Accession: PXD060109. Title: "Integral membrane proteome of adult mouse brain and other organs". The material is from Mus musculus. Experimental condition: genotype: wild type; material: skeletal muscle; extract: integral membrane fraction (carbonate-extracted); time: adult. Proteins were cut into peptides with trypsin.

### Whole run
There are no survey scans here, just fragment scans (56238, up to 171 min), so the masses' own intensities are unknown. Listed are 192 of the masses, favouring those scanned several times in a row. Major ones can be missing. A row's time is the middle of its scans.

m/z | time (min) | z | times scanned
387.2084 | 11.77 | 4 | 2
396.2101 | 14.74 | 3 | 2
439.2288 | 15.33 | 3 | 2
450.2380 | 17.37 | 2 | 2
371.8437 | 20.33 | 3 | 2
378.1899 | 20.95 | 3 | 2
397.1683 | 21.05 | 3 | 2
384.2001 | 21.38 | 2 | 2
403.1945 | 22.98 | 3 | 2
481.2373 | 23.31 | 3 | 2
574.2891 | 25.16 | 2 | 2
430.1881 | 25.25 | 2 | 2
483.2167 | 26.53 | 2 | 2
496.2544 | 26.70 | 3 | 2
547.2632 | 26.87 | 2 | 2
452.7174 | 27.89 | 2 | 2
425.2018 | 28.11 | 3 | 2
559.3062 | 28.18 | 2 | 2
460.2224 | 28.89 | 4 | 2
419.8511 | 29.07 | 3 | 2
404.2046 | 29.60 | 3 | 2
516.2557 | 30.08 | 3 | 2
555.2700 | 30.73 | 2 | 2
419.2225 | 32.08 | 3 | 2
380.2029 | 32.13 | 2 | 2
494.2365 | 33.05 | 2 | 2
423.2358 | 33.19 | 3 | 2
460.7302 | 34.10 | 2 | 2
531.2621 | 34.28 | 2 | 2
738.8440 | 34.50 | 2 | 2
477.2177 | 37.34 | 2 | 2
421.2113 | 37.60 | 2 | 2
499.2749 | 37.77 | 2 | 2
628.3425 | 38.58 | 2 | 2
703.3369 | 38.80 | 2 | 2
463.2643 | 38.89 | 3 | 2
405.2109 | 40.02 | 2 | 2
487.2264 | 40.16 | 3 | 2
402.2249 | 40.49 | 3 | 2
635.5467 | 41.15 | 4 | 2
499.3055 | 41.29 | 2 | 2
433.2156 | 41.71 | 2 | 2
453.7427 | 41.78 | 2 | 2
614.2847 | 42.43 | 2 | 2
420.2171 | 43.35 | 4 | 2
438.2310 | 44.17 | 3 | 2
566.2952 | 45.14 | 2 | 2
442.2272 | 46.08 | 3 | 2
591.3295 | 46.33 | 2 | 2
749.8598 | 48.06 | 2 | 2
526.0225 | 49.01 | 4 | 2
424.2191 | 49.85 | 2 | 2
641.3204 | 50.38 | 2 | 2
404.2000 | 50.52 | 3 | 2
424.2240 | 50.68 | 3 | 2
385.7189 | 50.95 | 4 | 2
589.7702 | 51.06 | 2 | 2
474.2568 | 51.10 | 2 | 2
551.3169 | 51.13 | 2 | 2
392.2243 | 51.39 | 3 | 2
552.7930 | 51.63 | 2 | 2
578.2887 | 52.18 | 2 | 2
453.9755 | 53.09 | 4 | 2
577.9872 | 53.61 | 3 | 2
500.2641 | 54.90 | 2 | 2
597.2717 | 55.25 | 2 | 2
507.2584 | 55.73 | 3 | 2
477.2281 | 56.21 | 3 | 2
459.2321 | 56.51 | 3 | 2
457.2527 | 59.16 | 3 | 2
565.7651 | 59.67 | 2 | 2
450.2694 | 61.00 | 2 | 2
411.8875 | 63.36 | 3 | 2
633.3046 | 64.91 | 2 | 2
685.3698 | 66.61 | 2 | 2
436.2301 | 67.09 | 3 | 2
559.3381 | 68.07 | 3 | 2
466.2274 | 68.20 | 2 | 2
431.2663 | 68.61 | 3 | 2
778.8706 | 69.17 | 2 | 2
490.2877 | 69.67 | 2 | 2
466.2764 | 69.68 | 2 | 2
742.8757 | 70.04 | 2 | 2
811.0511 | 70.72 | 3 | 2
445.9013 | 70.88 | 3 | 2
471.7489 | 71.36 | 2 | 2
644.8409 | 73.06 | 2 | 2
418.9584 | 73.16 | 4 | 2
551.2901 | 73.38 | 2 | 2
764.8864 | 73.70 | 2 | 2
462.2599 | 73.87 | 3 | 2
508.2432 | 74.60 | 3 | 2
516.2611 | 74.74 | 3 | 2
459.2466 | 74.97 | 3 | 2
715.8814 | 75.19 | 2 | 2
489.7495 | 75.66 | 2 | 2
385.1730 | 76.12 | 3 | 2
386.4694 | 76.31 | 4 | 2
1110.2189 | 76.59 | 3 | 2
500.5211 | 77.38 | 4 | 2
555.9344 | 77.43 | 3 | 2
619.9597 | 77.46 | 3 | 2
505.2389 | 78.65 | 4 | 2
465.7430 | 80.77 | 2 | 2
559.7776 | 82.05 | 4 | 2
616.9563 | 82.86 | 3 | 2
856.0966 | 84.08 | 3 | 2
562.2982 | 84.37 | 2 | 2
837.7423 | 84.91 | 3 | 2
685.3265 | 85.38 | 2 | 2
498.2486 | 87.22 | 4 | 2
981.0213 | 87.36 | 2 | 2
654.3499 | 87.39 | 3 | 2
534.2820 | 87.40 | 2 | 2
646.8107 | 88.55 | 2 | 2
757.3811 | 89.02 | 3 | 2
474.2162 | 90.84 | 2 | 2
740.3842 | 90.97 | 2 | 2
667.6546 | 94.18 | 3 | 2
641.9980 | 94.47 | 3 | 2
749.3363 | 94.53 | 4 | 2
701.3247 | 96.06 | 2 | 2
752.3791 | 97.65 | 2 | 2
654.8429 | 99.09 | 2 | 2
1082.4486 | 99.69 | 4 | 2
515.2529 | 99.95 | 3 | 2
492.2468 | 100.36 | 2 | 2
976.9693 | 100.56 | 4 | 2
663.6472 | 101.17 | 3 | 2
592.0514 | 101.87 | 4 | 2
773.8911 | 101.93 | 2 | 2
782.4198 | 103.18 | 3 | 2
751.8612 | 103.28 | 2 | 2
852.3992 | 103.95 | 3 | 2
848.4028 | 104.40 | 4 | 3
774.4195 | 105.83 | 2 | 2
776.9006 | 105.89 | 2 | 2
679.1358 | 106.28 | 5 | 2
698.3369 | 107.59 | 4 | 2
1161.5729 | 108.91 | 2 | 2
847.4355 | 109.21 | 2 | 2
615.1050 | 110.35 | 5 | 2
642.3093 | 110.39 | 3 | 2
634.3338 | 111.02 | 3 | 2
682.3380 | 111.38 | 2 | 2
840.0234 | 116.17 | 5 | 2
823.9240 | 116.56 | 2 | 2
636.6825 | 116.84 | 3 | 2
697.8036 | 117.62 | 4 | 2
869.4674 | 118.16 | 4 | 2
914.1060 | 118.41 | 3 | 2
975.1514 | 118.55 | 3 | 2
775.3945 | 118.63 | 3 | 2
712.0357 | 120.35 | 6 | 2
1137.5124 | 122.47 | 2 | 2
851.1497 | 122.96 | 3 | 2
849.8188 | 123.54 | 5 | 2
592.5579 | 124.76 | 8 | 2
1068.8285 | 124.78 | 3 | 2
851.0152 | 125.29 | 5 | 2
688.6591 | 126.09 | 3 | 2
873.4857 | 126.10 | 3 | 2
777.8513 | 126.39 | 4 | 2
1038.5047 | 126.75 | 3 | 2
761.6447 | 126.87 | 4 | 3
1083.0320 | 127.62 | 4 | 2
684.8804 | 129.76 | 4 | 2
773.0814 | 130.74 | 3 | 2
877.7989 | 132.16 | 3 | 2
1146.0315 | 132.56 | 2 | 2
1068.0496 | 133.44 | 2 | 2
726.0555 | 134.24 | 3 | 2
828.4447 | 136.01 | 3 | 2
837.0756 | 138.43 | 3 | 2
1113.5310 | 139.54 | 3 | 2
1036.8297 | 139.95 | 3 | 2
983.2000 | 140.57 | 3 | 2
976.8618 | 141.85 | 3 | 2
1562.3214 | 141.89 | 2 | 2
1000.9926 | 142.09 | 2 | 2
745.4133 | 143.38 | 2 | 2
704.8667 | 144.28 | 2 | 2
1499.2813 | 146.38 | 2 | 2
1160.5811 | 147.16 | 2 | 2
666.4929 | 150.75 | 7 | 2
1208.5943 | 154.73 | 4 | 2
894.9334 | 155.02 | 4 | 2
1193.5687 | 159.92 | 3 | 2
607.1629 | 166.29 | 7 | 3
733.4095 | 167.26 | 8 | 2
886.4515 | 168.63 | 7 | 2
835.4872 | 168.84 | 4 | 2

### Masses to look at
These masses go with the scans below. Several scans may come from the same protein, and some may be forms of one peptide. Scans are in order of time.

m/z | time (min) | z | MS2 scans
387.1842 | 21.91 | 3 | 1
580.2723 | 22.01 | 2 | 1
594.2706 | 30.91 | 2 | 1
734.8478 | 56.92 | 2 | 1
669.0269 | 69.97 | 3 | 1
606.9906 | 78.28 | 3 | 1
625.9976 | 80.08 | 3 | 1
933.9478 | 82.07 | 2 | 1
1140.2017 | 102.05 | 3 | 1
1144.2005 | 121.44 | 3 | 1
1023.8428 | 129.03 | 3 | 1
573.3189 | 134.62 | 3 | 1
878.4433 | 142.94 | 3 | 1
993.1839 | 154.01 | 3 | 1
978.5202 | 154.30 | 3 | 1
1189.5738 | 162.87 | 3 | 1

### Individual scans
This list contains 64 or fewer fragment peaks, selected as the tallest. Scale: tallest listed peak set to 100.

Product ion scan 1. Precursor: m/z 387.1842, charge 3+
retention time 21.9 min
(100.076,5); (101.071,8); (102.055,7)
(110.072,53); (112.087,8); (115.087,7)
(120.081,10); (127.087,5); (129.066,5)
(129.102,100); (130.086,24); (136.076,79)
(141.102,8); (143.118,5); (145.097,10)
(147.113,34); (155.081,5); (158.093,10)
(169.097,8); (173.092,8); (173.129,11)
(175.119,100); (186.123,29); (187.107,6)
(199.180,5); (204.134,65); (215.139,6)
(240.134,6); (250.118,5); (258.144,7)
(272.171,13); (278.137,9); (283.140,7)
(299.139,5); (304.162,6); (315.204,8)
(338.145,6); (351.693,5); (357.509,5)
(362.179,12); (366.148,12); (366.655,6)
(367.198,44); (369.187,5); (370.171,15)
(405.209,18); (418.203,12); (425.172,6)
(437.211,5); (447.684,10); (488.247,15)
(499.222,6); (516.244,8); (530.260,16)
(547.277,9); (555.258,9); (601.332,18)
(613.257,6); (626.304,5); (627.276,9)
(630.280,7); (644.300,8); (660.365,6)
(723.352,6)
Fragment matches:
147.113 y1
204.134 y2
367.198 y3
530.260 y4
644.300 y5
186.123 b2
516.244 b5
630.280 b6
129.102 y1-H2O
130.086 y1-NH3
187.107 y2-NH3
627.276 y5-NH3
169.097 b2-NH3
283.140 b3-H2O
370.171 b4-H2O
613.257 b6-NH3
488.247 a5
101.071 Imm-Q
136.076 Imm-Y
Top hit: GKDSQNYYGK
Confidence in the match: 99%
Runners-up: -

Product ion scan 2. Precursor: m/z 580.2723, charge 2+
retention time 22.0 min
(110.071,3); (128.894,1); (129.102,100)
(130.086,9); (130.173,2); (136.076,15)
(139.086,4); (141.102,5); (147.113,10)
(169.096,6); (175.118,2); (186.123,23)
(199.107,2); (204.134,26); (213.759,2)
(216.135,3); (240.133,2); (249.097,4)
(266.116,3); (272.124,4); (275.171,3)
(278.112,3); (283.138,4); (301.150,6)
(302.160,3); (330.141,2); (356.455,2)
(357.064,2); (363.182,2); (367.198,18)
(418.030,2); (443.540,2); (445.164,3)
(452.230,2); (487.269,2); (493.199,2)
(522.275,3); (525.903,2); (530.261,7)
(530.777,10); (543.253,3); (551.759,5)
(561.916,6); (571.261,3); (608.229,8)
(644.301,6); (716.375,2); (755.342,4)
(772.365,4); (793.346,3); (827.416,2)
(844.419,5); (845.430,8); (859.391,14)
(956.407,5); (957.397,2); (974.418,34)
The same neutral mass as scan 1, in a different charge state and at about the same time. Recurring here: that scan's b2, y1, y2, y3, y4 and y5.
Fragment matches:
147.113 y1
204.134 y2
367.198 y3
530.261 y4
644.301 y5
772.365 y6
859.391 y7
974.418 y8
551.759 y9^2
186.123 b2
301.150 b3
793.346 b7
956.407 b8
129.102 y1-H2O
130.086 y1-NH3
755.342 y6-NH3
957.397 y8-NH3
543.253 y9-NH3^2
169.096 b2-NH3
283.138 b3-H2O
571.261 precursor-H2O^2
278.112 internal NY
330.141 internal SQN
445.164 internal DSQN
136.076 Imm-Y
Top hit: GKDSQNYYGK
Confidence in the match: 99%
Runners-up: -

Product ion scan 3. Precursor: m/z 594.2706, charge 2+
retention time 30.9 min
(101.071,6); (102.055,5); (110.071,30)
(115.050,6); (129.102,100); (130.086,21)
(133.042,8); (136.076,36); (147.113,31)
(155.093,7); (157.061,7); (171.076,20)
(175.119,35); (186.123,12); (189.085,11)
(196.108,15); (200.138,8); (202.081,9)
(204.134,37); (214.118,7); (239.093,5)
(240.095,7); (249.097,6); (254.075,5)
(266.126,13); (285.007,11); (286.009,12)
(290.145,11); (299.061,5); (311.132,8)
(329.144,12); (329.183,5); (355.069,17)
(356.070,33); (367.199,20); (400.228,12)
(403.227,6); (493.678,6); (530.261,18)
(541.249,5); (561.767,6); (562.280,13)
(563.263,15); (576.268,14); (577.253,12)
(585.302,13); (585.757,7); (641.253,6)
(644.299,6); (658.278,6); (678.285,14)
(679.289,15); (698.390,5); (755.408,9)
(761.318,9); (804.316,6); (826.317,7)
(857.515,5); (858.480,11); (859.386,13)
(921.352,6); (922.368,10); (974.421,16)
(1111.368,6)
Against scan 1, this peptide measures about 28.00 Da heavier. Recurring here: scan 1's y1, y2, y3, y4 and y5. Moved by the same mass: scan 1's b2 to 214.118, b6 to 658.278.
Fragment matches:
147.113 y1
204.134 y2
367.199 y3
530.261 y4
644.299 y5
859.386 y7
974.421 y8
214.118 b2
329.144 b3
658.278 b6
129.102 y1-H2O
130.086 y1-NH3
196.108 b2-H2O
311.132 b3-H2O
641.253 b6-NH3
804.316 b7-NH3
186.123 a2
585.757 precursor-NH3^2
101.071 Imm-Q
136.076 Imm-Y
Top hit: (+27.99)-GKDSQNYYGK
Confidence in the match: 85%
Runners-up: -

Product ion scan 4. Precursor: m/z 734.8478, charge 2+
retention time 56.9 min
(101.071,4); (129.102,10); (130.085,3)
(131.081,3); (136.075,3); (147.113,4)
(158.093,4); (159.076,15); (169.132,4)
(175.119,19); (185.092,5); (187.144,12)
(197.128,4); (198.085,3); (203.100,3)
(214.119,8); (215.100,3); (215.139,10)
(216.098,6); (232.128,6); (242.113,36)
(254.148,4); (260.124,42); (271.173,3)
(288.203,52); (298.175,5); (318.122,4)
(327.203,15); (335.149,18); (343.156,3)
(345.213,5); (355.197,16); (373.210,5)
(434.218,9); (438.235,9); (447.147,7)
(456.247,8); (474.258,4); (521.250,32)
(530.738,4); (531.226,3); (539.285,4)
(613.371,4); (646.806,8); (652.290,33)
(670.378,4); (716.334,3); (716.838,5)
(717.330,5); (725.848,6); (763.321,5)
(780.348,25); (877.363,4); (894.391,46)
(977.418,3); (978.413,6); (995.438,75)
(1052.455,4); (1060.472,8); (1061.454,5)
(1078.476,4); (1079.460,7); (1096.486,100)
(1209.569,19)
Fragment matches:
175.119 y1
335.149 y2
434.218 y3
521.250 y4
652.290 y5
780.348 y6
894.391 y7
995.438 y8
1096.486 y9
1209.569 y10
159.076 b2
260.124 b3
373.210 b4
474.258 b5
158.093 y1-NH3
318.122 y2-NH3
763.321 y6-NH3
877.363 y7-NH3
978.413 y8-NH3
1078.476 y9-H2O
1079.460 y9-NH3
646.806 y11-H2O^2
242.113 b3-H2O
355.197 b4-H2O
456.247 b5-H2O
131.081 a2
232.128 a3
345.213 a4
725.848 precursor-H2O^2
187.144 internal TL-CO
197.128 internal TL-H2O
198.085 internal TN-H2O
215.139 internal TL
216.098 internal TN
101.071 Imm-Q
Top hit: TGTLTTNQMSVC(+57.02)R
Confidence in the match: 99%
Runners-up: -

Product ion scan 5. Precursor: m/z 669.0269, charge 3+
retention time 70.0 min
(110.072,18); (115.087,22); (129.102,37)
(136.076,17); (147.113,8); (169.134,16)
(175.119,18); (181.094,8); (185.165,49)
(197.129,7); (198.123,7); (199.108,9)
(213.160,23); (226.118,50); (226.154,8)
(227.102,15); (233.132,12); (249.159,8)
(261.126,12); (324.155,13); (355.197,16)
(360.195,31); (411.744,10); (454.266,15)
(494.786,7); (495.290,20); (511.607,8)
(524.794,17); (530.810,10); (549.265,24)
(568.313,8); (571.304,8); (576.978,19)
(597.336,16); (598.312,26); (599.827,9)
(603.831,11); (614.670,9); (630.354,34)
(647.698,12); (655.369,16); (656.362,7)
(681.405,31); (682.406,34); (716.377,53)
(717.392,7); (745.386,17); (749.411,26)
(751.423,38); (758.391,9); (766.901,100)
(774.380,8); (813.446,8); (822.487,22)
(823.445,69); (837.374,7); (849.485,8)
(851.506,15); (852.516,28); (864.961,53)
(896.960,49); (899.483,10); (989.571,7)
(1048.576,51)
Fragment matches:
175.119 y1
630.354 y11^2
716.377 y13^2
766.901 y14^2
823.445 y15^2
896.960 y16^2
598.312 y16^3
213.160 b2
360.195 b3
758.391 y14-NH3^2
864.961 y16-CH4SO^2
185.165 a2
647.698 precursor-CH4SO^3
Top hit: VIM(+15.99)ITGDNKGTAIAIC(+57.02)RR
Confidence in the match: 70%
Runners-up: VIM(+15.99)ITGDNK(+14.02)GTAVAIC(+57.02)RR 15%; VIM(+15.99)ITGDNKGTAVAIC(+57.02)R(+14.02)R 5%

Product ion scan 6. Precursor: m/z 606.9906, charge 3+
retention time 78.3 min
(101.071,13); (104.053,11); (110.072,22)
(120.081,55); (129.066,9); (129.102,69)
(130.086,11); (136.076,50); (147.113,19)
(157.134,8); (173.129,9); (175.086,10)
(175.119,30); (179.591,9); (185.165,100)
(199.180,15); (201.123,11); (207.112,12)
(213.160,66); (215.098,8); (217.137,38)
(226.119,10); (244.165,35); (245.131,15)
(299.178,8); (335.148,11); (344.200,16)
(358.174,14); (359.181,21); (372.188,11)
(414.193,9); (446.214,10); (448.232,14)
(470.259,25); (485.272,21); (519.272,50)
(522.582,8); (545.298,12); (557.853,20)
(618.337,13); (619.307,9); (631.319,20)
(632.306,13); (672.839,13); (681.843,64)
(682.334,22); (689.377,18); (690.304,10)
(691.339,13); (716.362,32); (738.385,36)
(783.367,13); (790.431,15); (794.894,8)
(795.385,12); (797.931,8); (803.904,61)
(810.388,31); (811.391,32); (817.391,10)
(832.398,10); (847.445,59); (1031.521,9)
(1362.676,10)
Fragment matches:
175.119 y1
335.148 y2
448.232 y3
519.272 y4
618.337 y5
689.377 y6
790.431 y7
847.445 y8
545.298 y10^2
631.319 y12^2
1362.676 y13
681.843 y13^2
738.385 y14^2
803.904 y15^2
213.160 b2
344.200 b3
672.839 y13-H2O^2
794.894 y15-H2O^2
795.385 y15-NH3^2
185.165 a2
217.137 internal IM-CO
245.131 internal IM
358.174 internal DNK
104.053 Imm-M
Top hit: VIMITGDNKGTAVAIC(+57.02)R
Confidence in the match: 99%
Runners-up: -

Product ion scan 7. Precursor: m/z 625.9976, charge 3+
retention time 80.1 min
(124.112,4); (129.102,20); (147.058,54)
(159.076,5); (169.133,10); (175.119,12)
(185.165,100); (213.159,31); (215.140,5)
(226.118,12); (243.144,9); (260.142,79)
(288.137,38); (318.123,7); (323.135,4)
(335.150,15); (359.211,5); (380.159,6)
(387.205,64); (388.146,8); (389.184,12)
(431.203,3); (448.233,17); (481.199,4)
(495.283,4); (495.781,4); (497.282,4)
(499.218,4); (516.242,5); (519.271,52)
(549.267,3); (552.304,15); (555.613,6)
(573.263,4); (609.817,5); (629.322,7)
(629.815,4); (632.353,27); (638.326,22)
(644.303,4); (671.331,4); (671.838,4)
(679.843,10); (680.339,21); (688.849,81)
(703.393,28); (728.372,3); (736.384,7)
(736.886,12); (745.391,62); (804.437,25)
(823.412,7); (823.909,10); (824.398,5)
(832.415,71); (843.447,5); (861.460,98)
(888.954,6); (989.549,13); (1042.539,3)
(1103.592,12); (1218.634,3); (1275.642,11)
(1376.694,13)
Fragment matches:
175.119 y1
335.150 y2
448.233 y3
519.271 y4
832.415 y15^2
888.954 y16^2
213.159 b2
318.123 y2-NH3
431.203 y3-NH3
387.205 y7-NH3^2
823.412 y15-H2O^2
823.909 y15-NH3^2
185.165 a2
388.146 internal TGDN
Top hit: VIMITGDNK(+57.02)GTAVAIC(+57.02)R
Confidence in the match: 30%
Runners-up: VIM(+57.02)ITGDNKGTAVAIC(+57.02)R 5%
Localization is not certain.

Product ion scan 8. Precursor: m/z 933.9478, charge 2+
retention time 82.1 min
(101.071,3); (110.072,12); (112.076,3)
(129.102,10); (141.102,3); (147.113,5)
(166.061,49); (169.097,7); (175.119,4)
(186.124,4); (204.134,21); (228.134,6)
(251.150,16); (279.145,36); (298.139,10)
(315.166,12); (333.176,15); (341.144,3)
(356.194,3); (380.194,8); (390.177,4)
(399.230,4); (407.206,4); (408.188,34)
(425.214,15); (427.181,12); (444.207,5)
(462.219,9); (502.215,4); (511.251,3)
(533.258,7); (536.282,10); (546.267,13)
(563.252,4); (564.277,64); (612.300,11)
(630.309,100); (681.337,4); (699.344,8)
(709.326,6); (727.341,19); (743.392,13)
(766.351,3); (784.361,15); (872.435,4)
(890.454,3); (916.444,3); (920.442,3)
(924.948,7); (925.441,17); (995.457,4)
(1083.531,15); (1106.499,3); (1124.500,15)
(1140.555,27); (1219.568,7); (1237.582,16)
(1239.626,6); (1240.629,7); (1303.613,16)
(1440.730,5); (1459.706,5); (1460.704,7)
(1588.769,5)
Fragment matches:
147.113 y1
204.134 y2
333.176 y3
462.219 y4
533.258 y5
630.309 y6
743.392 y7
872.435 y8
995.457 b8
1124.500 b9
1237.582 b10
129.102 y1-H2O
186.124 y2-H2O
315.166 y3-H2O
444.207 y4-H2O
612.300 y6-H2O
1106.499 b9-H2O
1219.568 b10-H2O
924.948 precursor-H2O^2
925.441 precursor-NH3^2
298.139 internal PAE
427.181 internal PAEE
Top hit: LKERWGSNELPAEEGK and an aluminium ion in place of three protons (+23.958 Da), position not fixed by the fragments
Confidence in the match: 90%
Runners-up: -

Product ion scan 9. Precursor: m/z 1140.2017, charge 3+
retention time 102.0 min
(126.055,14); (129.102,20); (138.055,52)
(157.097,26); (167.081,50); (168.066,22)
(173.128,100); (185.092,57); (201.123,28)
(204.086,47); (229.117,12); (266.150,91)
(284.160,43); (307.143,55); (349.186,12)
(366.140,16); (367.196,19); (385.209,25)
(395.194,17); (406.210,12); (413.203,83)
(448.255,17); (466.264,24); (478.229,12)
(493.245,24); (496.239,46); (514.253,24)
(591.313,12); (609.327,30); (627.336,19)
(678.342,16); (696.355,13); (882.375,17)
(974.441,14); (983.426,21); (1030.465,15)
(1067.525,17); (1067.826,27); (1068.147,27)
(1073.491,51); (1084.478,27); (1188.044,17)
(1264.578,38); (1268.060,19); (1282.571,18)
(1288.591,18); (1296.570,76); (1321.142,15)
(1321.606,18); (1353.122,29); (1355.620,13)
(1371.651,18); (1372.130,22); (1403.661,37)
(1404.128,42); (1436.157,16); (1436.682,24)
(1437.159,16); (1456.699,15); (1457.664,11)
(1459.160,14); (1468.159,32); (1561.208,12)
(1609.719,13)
Fragment matches:
1188.044 y21^2
1268.060 y22^2
1296.570 y23^2
1353.122 y24^2
1403.661 y25^2
1468.159 y26^2
1561.208 y28^2
1609.719 y29^2
1073.491 y29^3
201.123 b2
385.209 b4
1264.578 y23-CH4SO^2
1436.157 y26-CH4SO^2
1459.160 y26-H2O^2
367.196 b4-H2O
466.264 b5-H2O
696.355 b7-H2O
173.128 a2
266.150 internal PSV-H2O
284.160 internal PSV
413.203 internal PSVE
Top hit: SLPSVETLGC(+57.02)TSVIC(+57.02)SDKTGTLTTNQM(+15.99)SVC(+57.02)R
Confidence in the match: 90%
Runners-up: -

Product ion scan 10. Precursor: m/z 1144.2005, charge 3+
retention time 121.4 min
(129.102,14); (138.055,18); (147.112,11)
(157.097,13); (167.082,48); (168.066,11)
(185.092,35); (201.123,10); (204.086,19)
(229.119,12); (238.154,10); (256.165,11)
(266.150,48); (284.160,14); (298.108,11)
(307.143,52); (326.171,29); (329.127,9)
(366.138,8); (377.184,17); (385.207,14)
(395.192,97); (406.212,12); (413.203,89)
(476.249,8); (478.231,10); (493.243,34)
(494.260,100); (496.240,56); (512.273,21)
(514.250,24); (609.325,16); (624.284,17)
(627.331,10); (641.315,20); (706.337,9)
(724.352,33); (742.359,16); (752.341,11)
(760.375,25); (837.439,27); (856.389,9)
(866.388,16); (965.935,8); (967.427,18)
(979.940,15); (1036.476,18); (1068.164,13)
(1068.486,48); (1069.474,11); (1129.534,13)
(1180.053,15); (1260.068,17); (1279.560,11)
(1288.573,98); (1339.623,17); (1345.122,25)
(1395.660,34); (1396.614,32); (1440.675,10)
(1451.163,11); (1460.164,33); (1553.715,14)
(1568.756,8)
Fragment matches:
979.940 y17^2
1036.476 y18^2
1129.534 y20^2
1180.053 y21^2
1260.068 y22^2
1288.573 y23^2
1345.122 y24^2
1395.660 y25^2
1460.164 y26^2
1068.164 y29^3
229.119 b2
326.171 b3
413.203 b4
512.273 b5
641.315 b6
742.359 b7
1279.560 y23-H2O^2
1451.163 y26-H2O^2
395.192 b4-H2O
494.260 b5-H2O
724.352 b7-H2O
837.439 b8-H2O
201.123 a2
385.207 a4
157.097 internal PS-CO
167.082 internal PS-H2O
185.092 internal PS
266.150 internal PSV-H2O
284.160 internal PSV
514.250 internal PSVET
627.331 internal PSVETL
Top hit: (+27.99)-SLPSVETLGC(+57.02)TSVIC(+57.02)SDKTGTLTTNQMSVC(+57.02)R
Confidence in the match: 40%
Runners-up: -

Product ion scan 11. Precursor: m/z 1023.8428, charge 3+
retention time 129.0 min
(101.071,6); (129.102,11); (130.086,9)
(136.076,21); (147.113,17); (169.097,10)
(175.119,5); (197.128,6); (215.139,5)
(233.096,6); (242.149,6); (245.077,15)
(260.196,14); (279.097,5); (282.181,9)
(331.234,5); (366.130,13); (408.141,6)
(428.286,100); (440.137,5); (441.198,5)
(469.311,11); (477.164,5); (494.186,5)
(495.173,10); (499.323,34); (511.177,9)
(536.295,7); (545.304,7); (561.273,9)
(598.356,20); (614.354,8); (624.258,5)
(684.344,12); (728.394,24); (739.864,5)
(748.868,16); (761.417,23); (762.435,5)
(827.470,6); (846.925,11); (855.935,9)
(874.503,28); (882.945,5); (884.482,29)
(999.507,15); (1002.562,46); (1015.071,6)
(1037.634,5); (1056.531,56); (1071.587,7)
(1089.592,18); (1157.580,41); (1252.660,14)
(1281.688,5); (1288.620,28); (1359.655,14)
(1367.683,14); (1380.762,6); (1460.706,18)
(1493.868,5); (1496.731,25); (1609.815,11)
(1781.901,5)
Fragment matches:
147.113 y1
260.196 y2
331.234 y3
428.286 y4
499.323 y5
728.394 y7
884.482 y9
999.507 y10
1056.531 y11
1157.580 y12
614.354 b5
761.417 b6
874.503 b7
1002.562 b8
1089.592 b9
545.304 b9^2
129.102 y1-H2O
130.086 y1-NH3
1071.587 b9-H2O
536.295 b9-H2O^2
169.097 internal AP
197.128 internal IT-H2O
215.139 internal IT
242.149 internal LQ
245.077 internal DE
282.181 internal PAL
101.071 Imm-Q
Top hit: SK(+57.02)IVEFLQSFDEITAM(+15.99)TGDGVNDAPALK
Confidence in the match: 35%
Runners-up: (+57.02)-SKIVEFLQSFDEITAM(+15.99)TGDGVNDAPALK 30%; SKIVE(+57.02)FLQSFDEITAM(+15.99)TGDGVNDAPALK 10%
Localization is not certain.

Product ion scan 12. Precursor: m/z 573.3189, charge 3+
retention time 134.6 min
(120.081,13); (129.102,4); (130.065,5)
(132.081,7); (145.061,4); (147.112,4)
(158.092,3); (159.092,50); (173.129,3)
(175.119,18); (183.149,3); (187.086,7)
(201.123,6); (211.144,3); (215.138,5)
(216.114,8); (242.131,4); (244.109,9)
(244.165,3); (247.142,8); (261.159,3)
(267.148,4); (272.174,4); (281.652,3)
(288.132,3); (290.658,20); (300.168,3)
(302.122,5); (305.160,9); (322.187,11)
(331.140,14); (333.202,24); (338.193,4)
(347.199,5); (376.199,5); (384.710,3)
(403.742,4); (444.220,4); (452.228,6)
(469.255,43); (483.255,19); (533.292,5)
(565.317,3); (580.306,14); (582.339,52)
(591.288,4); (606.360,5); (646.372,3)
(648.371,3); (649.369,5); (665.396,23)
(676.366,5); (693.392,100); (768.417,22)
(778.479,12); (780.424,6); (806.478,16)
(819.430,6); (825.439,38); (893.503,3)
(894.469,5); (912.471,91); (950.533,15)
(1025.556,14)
Fragment matches:
175.119 y1
322.187 y2
469.255 y3
582.339 y4
768.417 y5
384.710 y5^2
825.439 y6
912.471 y7
1025.556 y8
483.255 b4
242.131 b4^2
580.306 b5
290.658 b5^2
693.392 b6
347.199 b6^2
806.478 b7
403.742 b7^2
893.503 b8
950.533 b9
158.092 y1-NH3
305.160 y2-NH3
452.228 y3-NH3
565.317 y4-NH3
376.199 y5-NH3^2
894.469 y7-H2O
281.652 b5-H2O^2
676.366 b6-NH3
338.193 b6-H2O^2
665.396 a6
778.479 a7
145.061 internal SG
173.129 internal IS-CO
183.149 internal PL-CO
201.123 internal IS
211.144 internal PL
216.114 internal GW-CO
244.109 internal GW
261.159 internal LF
272.174 internal WL-CO
300.168 internal WL
331.140 internal SGW
444.220 internal ISGW
120.081 Imm-F
159.092 Imm-W
Top hit: NPK(+14.02)EPLISGWLFFR
Confidence in the match: 65%
Runners-up: NPKE(+14.02)PLISGWLFFR 25%
Localization is not certain.

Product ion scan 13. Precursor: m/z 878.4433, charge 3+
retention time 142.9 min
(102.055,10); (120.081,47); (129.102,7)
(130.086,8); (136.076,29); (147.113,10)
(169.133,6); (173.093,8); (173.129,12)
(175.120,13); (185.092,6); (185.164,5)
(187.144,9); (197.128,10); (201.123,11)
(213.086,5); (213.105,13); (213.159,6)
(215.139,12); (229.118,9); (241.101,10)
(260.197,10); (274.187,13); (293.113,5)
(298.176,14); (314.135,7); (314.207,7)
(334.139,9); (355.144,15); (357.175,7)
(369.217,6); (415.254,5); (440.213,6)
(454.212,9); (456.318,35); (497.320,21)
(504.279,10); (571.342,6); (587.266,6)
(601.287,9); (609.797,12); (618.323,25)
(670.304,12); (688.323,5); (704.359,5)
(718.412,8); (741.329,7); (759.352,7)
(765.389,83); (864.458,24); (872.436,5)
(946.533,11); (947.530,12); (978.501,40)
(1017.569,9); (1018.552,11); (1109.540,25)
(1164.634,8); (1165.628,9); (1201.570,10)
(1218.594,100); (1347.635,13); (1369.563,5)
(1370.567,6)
Fragment matches: no ion series assigned
Top hit: unassigned
Several fragments fit a peptide of similar m/z: TVGMVAGDEESYEVFADLFDPVIK, 3+, precursor 877.76. Ions: y1 147.113, b2 201.123, y2 260.197, y4 456.318, y5 571.342, y6 718.412, y9 1017.569, y10 1164.634

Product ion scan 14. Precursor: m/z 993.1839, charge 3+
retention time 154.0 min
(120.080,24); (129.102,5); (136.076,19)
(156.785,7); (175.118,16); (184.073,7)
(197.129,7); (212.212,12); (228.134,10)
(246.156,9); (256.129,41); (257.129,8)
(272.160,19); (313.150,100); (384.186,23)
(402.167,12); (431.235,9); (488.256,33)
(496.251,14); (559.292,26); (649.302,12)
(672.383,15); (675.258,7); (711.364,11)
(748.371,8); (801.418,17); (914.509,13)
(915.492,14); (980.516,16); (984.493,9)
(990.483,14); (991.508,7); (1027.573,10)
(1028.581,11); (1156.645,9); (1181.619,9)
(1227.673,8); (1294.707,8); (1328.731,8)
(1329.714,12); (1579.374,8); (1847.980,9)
Fragment matches:
175.118 y1
246.156 y2
431.235 y4
488.256 y5
559.292 y6
672.383 y7
801.418 y8
914.509 y9
1027.573 y10
1156.645 y11
1227.673 y12
1328.731 y13
256.129 b3
313.150 b4
384.186 b5
915.492 y17-NH3^2
228.134 a3
197.129 internal PV
649.302 internal PVYM(+15.99)AA
136.076 Imm-Y
1028.581 y10 13C
Top hit: (+27.99)-VGAGAPVYM(+15.99)AAVLEYLTAEILELAGNAAR
Confidence in the match: 75%
Runners-up: (+27.99)-VGAGAP(+15.99)VYMAAVLEYLTAEILELAGNAAR 15%
Localization is not certain.

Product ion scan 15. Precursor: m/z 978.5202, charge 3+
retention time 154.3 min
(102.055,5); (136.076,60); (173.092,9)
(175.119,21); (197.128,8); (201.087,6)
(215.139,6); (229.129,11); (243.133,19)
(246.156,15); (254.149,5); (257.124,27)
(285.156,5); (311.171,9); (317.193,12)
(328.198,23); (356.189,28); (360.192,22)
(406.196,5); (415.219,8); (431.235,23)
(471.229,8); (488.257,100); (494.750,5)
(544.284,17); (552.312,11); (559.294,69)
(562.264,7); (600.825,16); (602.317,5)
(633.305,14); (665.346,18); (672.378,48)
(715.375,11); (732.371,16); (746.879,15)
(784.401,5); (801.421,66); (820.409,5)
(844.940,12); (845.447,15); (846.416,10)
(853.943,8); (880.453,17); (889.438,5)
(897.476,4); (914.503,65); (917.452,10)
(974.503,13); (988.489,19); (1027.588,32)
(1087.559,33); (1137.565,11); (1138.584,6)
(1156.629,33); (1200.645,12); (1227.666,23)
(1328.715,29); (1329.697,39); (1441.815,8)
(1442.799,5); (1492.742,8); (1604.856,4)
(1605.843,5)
Fragment matches:
175.119 y1
246.156 y2
317.193 y3
431.235 y4
488.257 y5
559.294 y6
672.378 y7
801.421 y8
914.503 y9
1027.588 y10
1156.629 y11
1227.666 y12
1328.715 y13
1604.856 y15
285.156 b4
356.189 b5
552.312 b7
715.375 b8
846.416 b9
917.452 b10
988.489 b11
1087.559 b12
1200.645 b13
1329.697 b14
1492.742 b15
1605.843 b16
229.129 y2-NH3
471.229 y5-NH3
784.401 y8-NH3
897.476 y9-NH3
328.198 a5
173.092 internal TA
197.128 internal PV
201.087 internal AE
215.139 internal LT
243.133 internal LE
257.124 internal NAA
360.192 internal PVY
406.196 internal LEY
415.219 internal LTAE
633.305 internal PVYMAA
102.055 Imm-E
136.076 Imm-Y
Top hit: VGAGAPVYMAAVLEYLTAEILELAGNAAR
Confidence in the match: 99%
Runners-up: -

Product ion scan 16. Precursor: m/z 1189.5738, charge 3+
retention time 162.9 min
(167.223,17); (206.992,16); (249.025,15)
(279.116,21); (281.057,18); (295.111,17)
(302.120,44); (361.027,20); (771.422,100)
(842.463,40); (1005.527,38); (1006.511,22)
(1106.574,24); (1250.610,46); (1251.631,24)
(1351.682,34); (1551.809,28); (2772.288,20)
Fragment matches:
771.422 y7
842.463 y8
1005.527 y9
1106.574 y10
1250.610 y12
1351.682 y13
1551.809 y15
295.111 b2
Top hit: M(+15.99)FILDKVEGDTC(+57.02)SLNEFSITGSTYAPIGEVQ(+0.98)K
Confidence in the match: 80%
Runners-up: -

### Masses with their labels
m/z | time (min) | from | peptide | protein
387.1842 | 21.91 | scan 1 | GKDSQNYYGK | Slc44a2
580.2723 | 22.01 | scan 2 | GKDSQNYYGK | Slc44a2
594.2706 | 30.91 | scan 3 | (+27.99)-GKDSQNYYGK | Slc44a2
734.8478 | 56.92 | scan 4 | TGTLTTNQMSVC(+57.02)R | Atp2a2 (or a close relative)
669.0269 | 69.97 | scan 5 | VIM(+15.99)ITGDNKGTAIAIC(+57.02)RR (uncertain) | Atp2a1, if the peptide is right
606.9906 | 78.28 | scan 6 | VIMITGDNKGTAVAIC(+57.02)R | Atp2a2
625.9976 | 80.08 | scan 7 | VIMITGDNK(+57.02)GTAVAIC(+57.02)R (only a guess) | Atp2a2, if the peptide is right
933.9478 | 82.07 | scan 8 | LKERWGSNELPAEEGK + an aluminium ion in place of three protons (+23.958 Da) (site open) | Atp2a2
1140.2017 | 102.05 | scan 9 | SLPSVETLGC(+57.02)TSVIC(+57.02)SDKTGTLTTNQM(+15.99)SVC(+57.02)R | Atp2a2 (or a close relative)
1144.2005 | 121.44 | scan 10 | (+27.99)-SLPSVETLGC(+57.02)TSVIC(+57.02)SDKTGTLTTNQMSVC(+57.02)R (only a guess) | Atp2a2 (or a close relative), if the peptide is right
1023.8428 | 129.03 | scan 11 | SK(+57.02)IVEFLQSFDEITAM(+15.99)TGDGVNDAPALK (only a guess) | Atp2a2, if the peptide is right
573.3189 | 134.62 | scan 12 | NPK(+14.02)EPLISGWLFFR (site uncertain) | Atp2a2
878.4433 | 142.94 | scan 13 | no label | -
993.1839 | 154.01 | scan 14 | (+27.99)-VGAGAPVYM(+15.99)AAVLEYLTAEILELAGNAAR (site uncertain) | Hist2h2aa1 (or a close relative)
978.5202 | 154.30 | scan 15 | VGAGAPVYMAAVLEYLTAEILELAGNAAR | Hist2h2aa1 (or a close relative)
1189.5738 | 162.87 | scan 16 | M(+15.99)FILDKVEGDTC(+57.02)SLNEFSITGSTYAPIGEVQ(+0.98)K (uncertain) | Atp2a2, if the peptide is right

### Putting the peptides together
- Scans 4, 6, 8, 9 and 12: 5 peptides of Sarcoplasmic/endoplasmic reticulum calcium ATPase 2 (Atp2a2, O55143). These scans cover residues 32-47, 335-365, 620-636 and 822-835 of its 1044 residues. 2 of the peptides could also come from a close relative. Scans 7, 10, 11 and 16 may belong here too.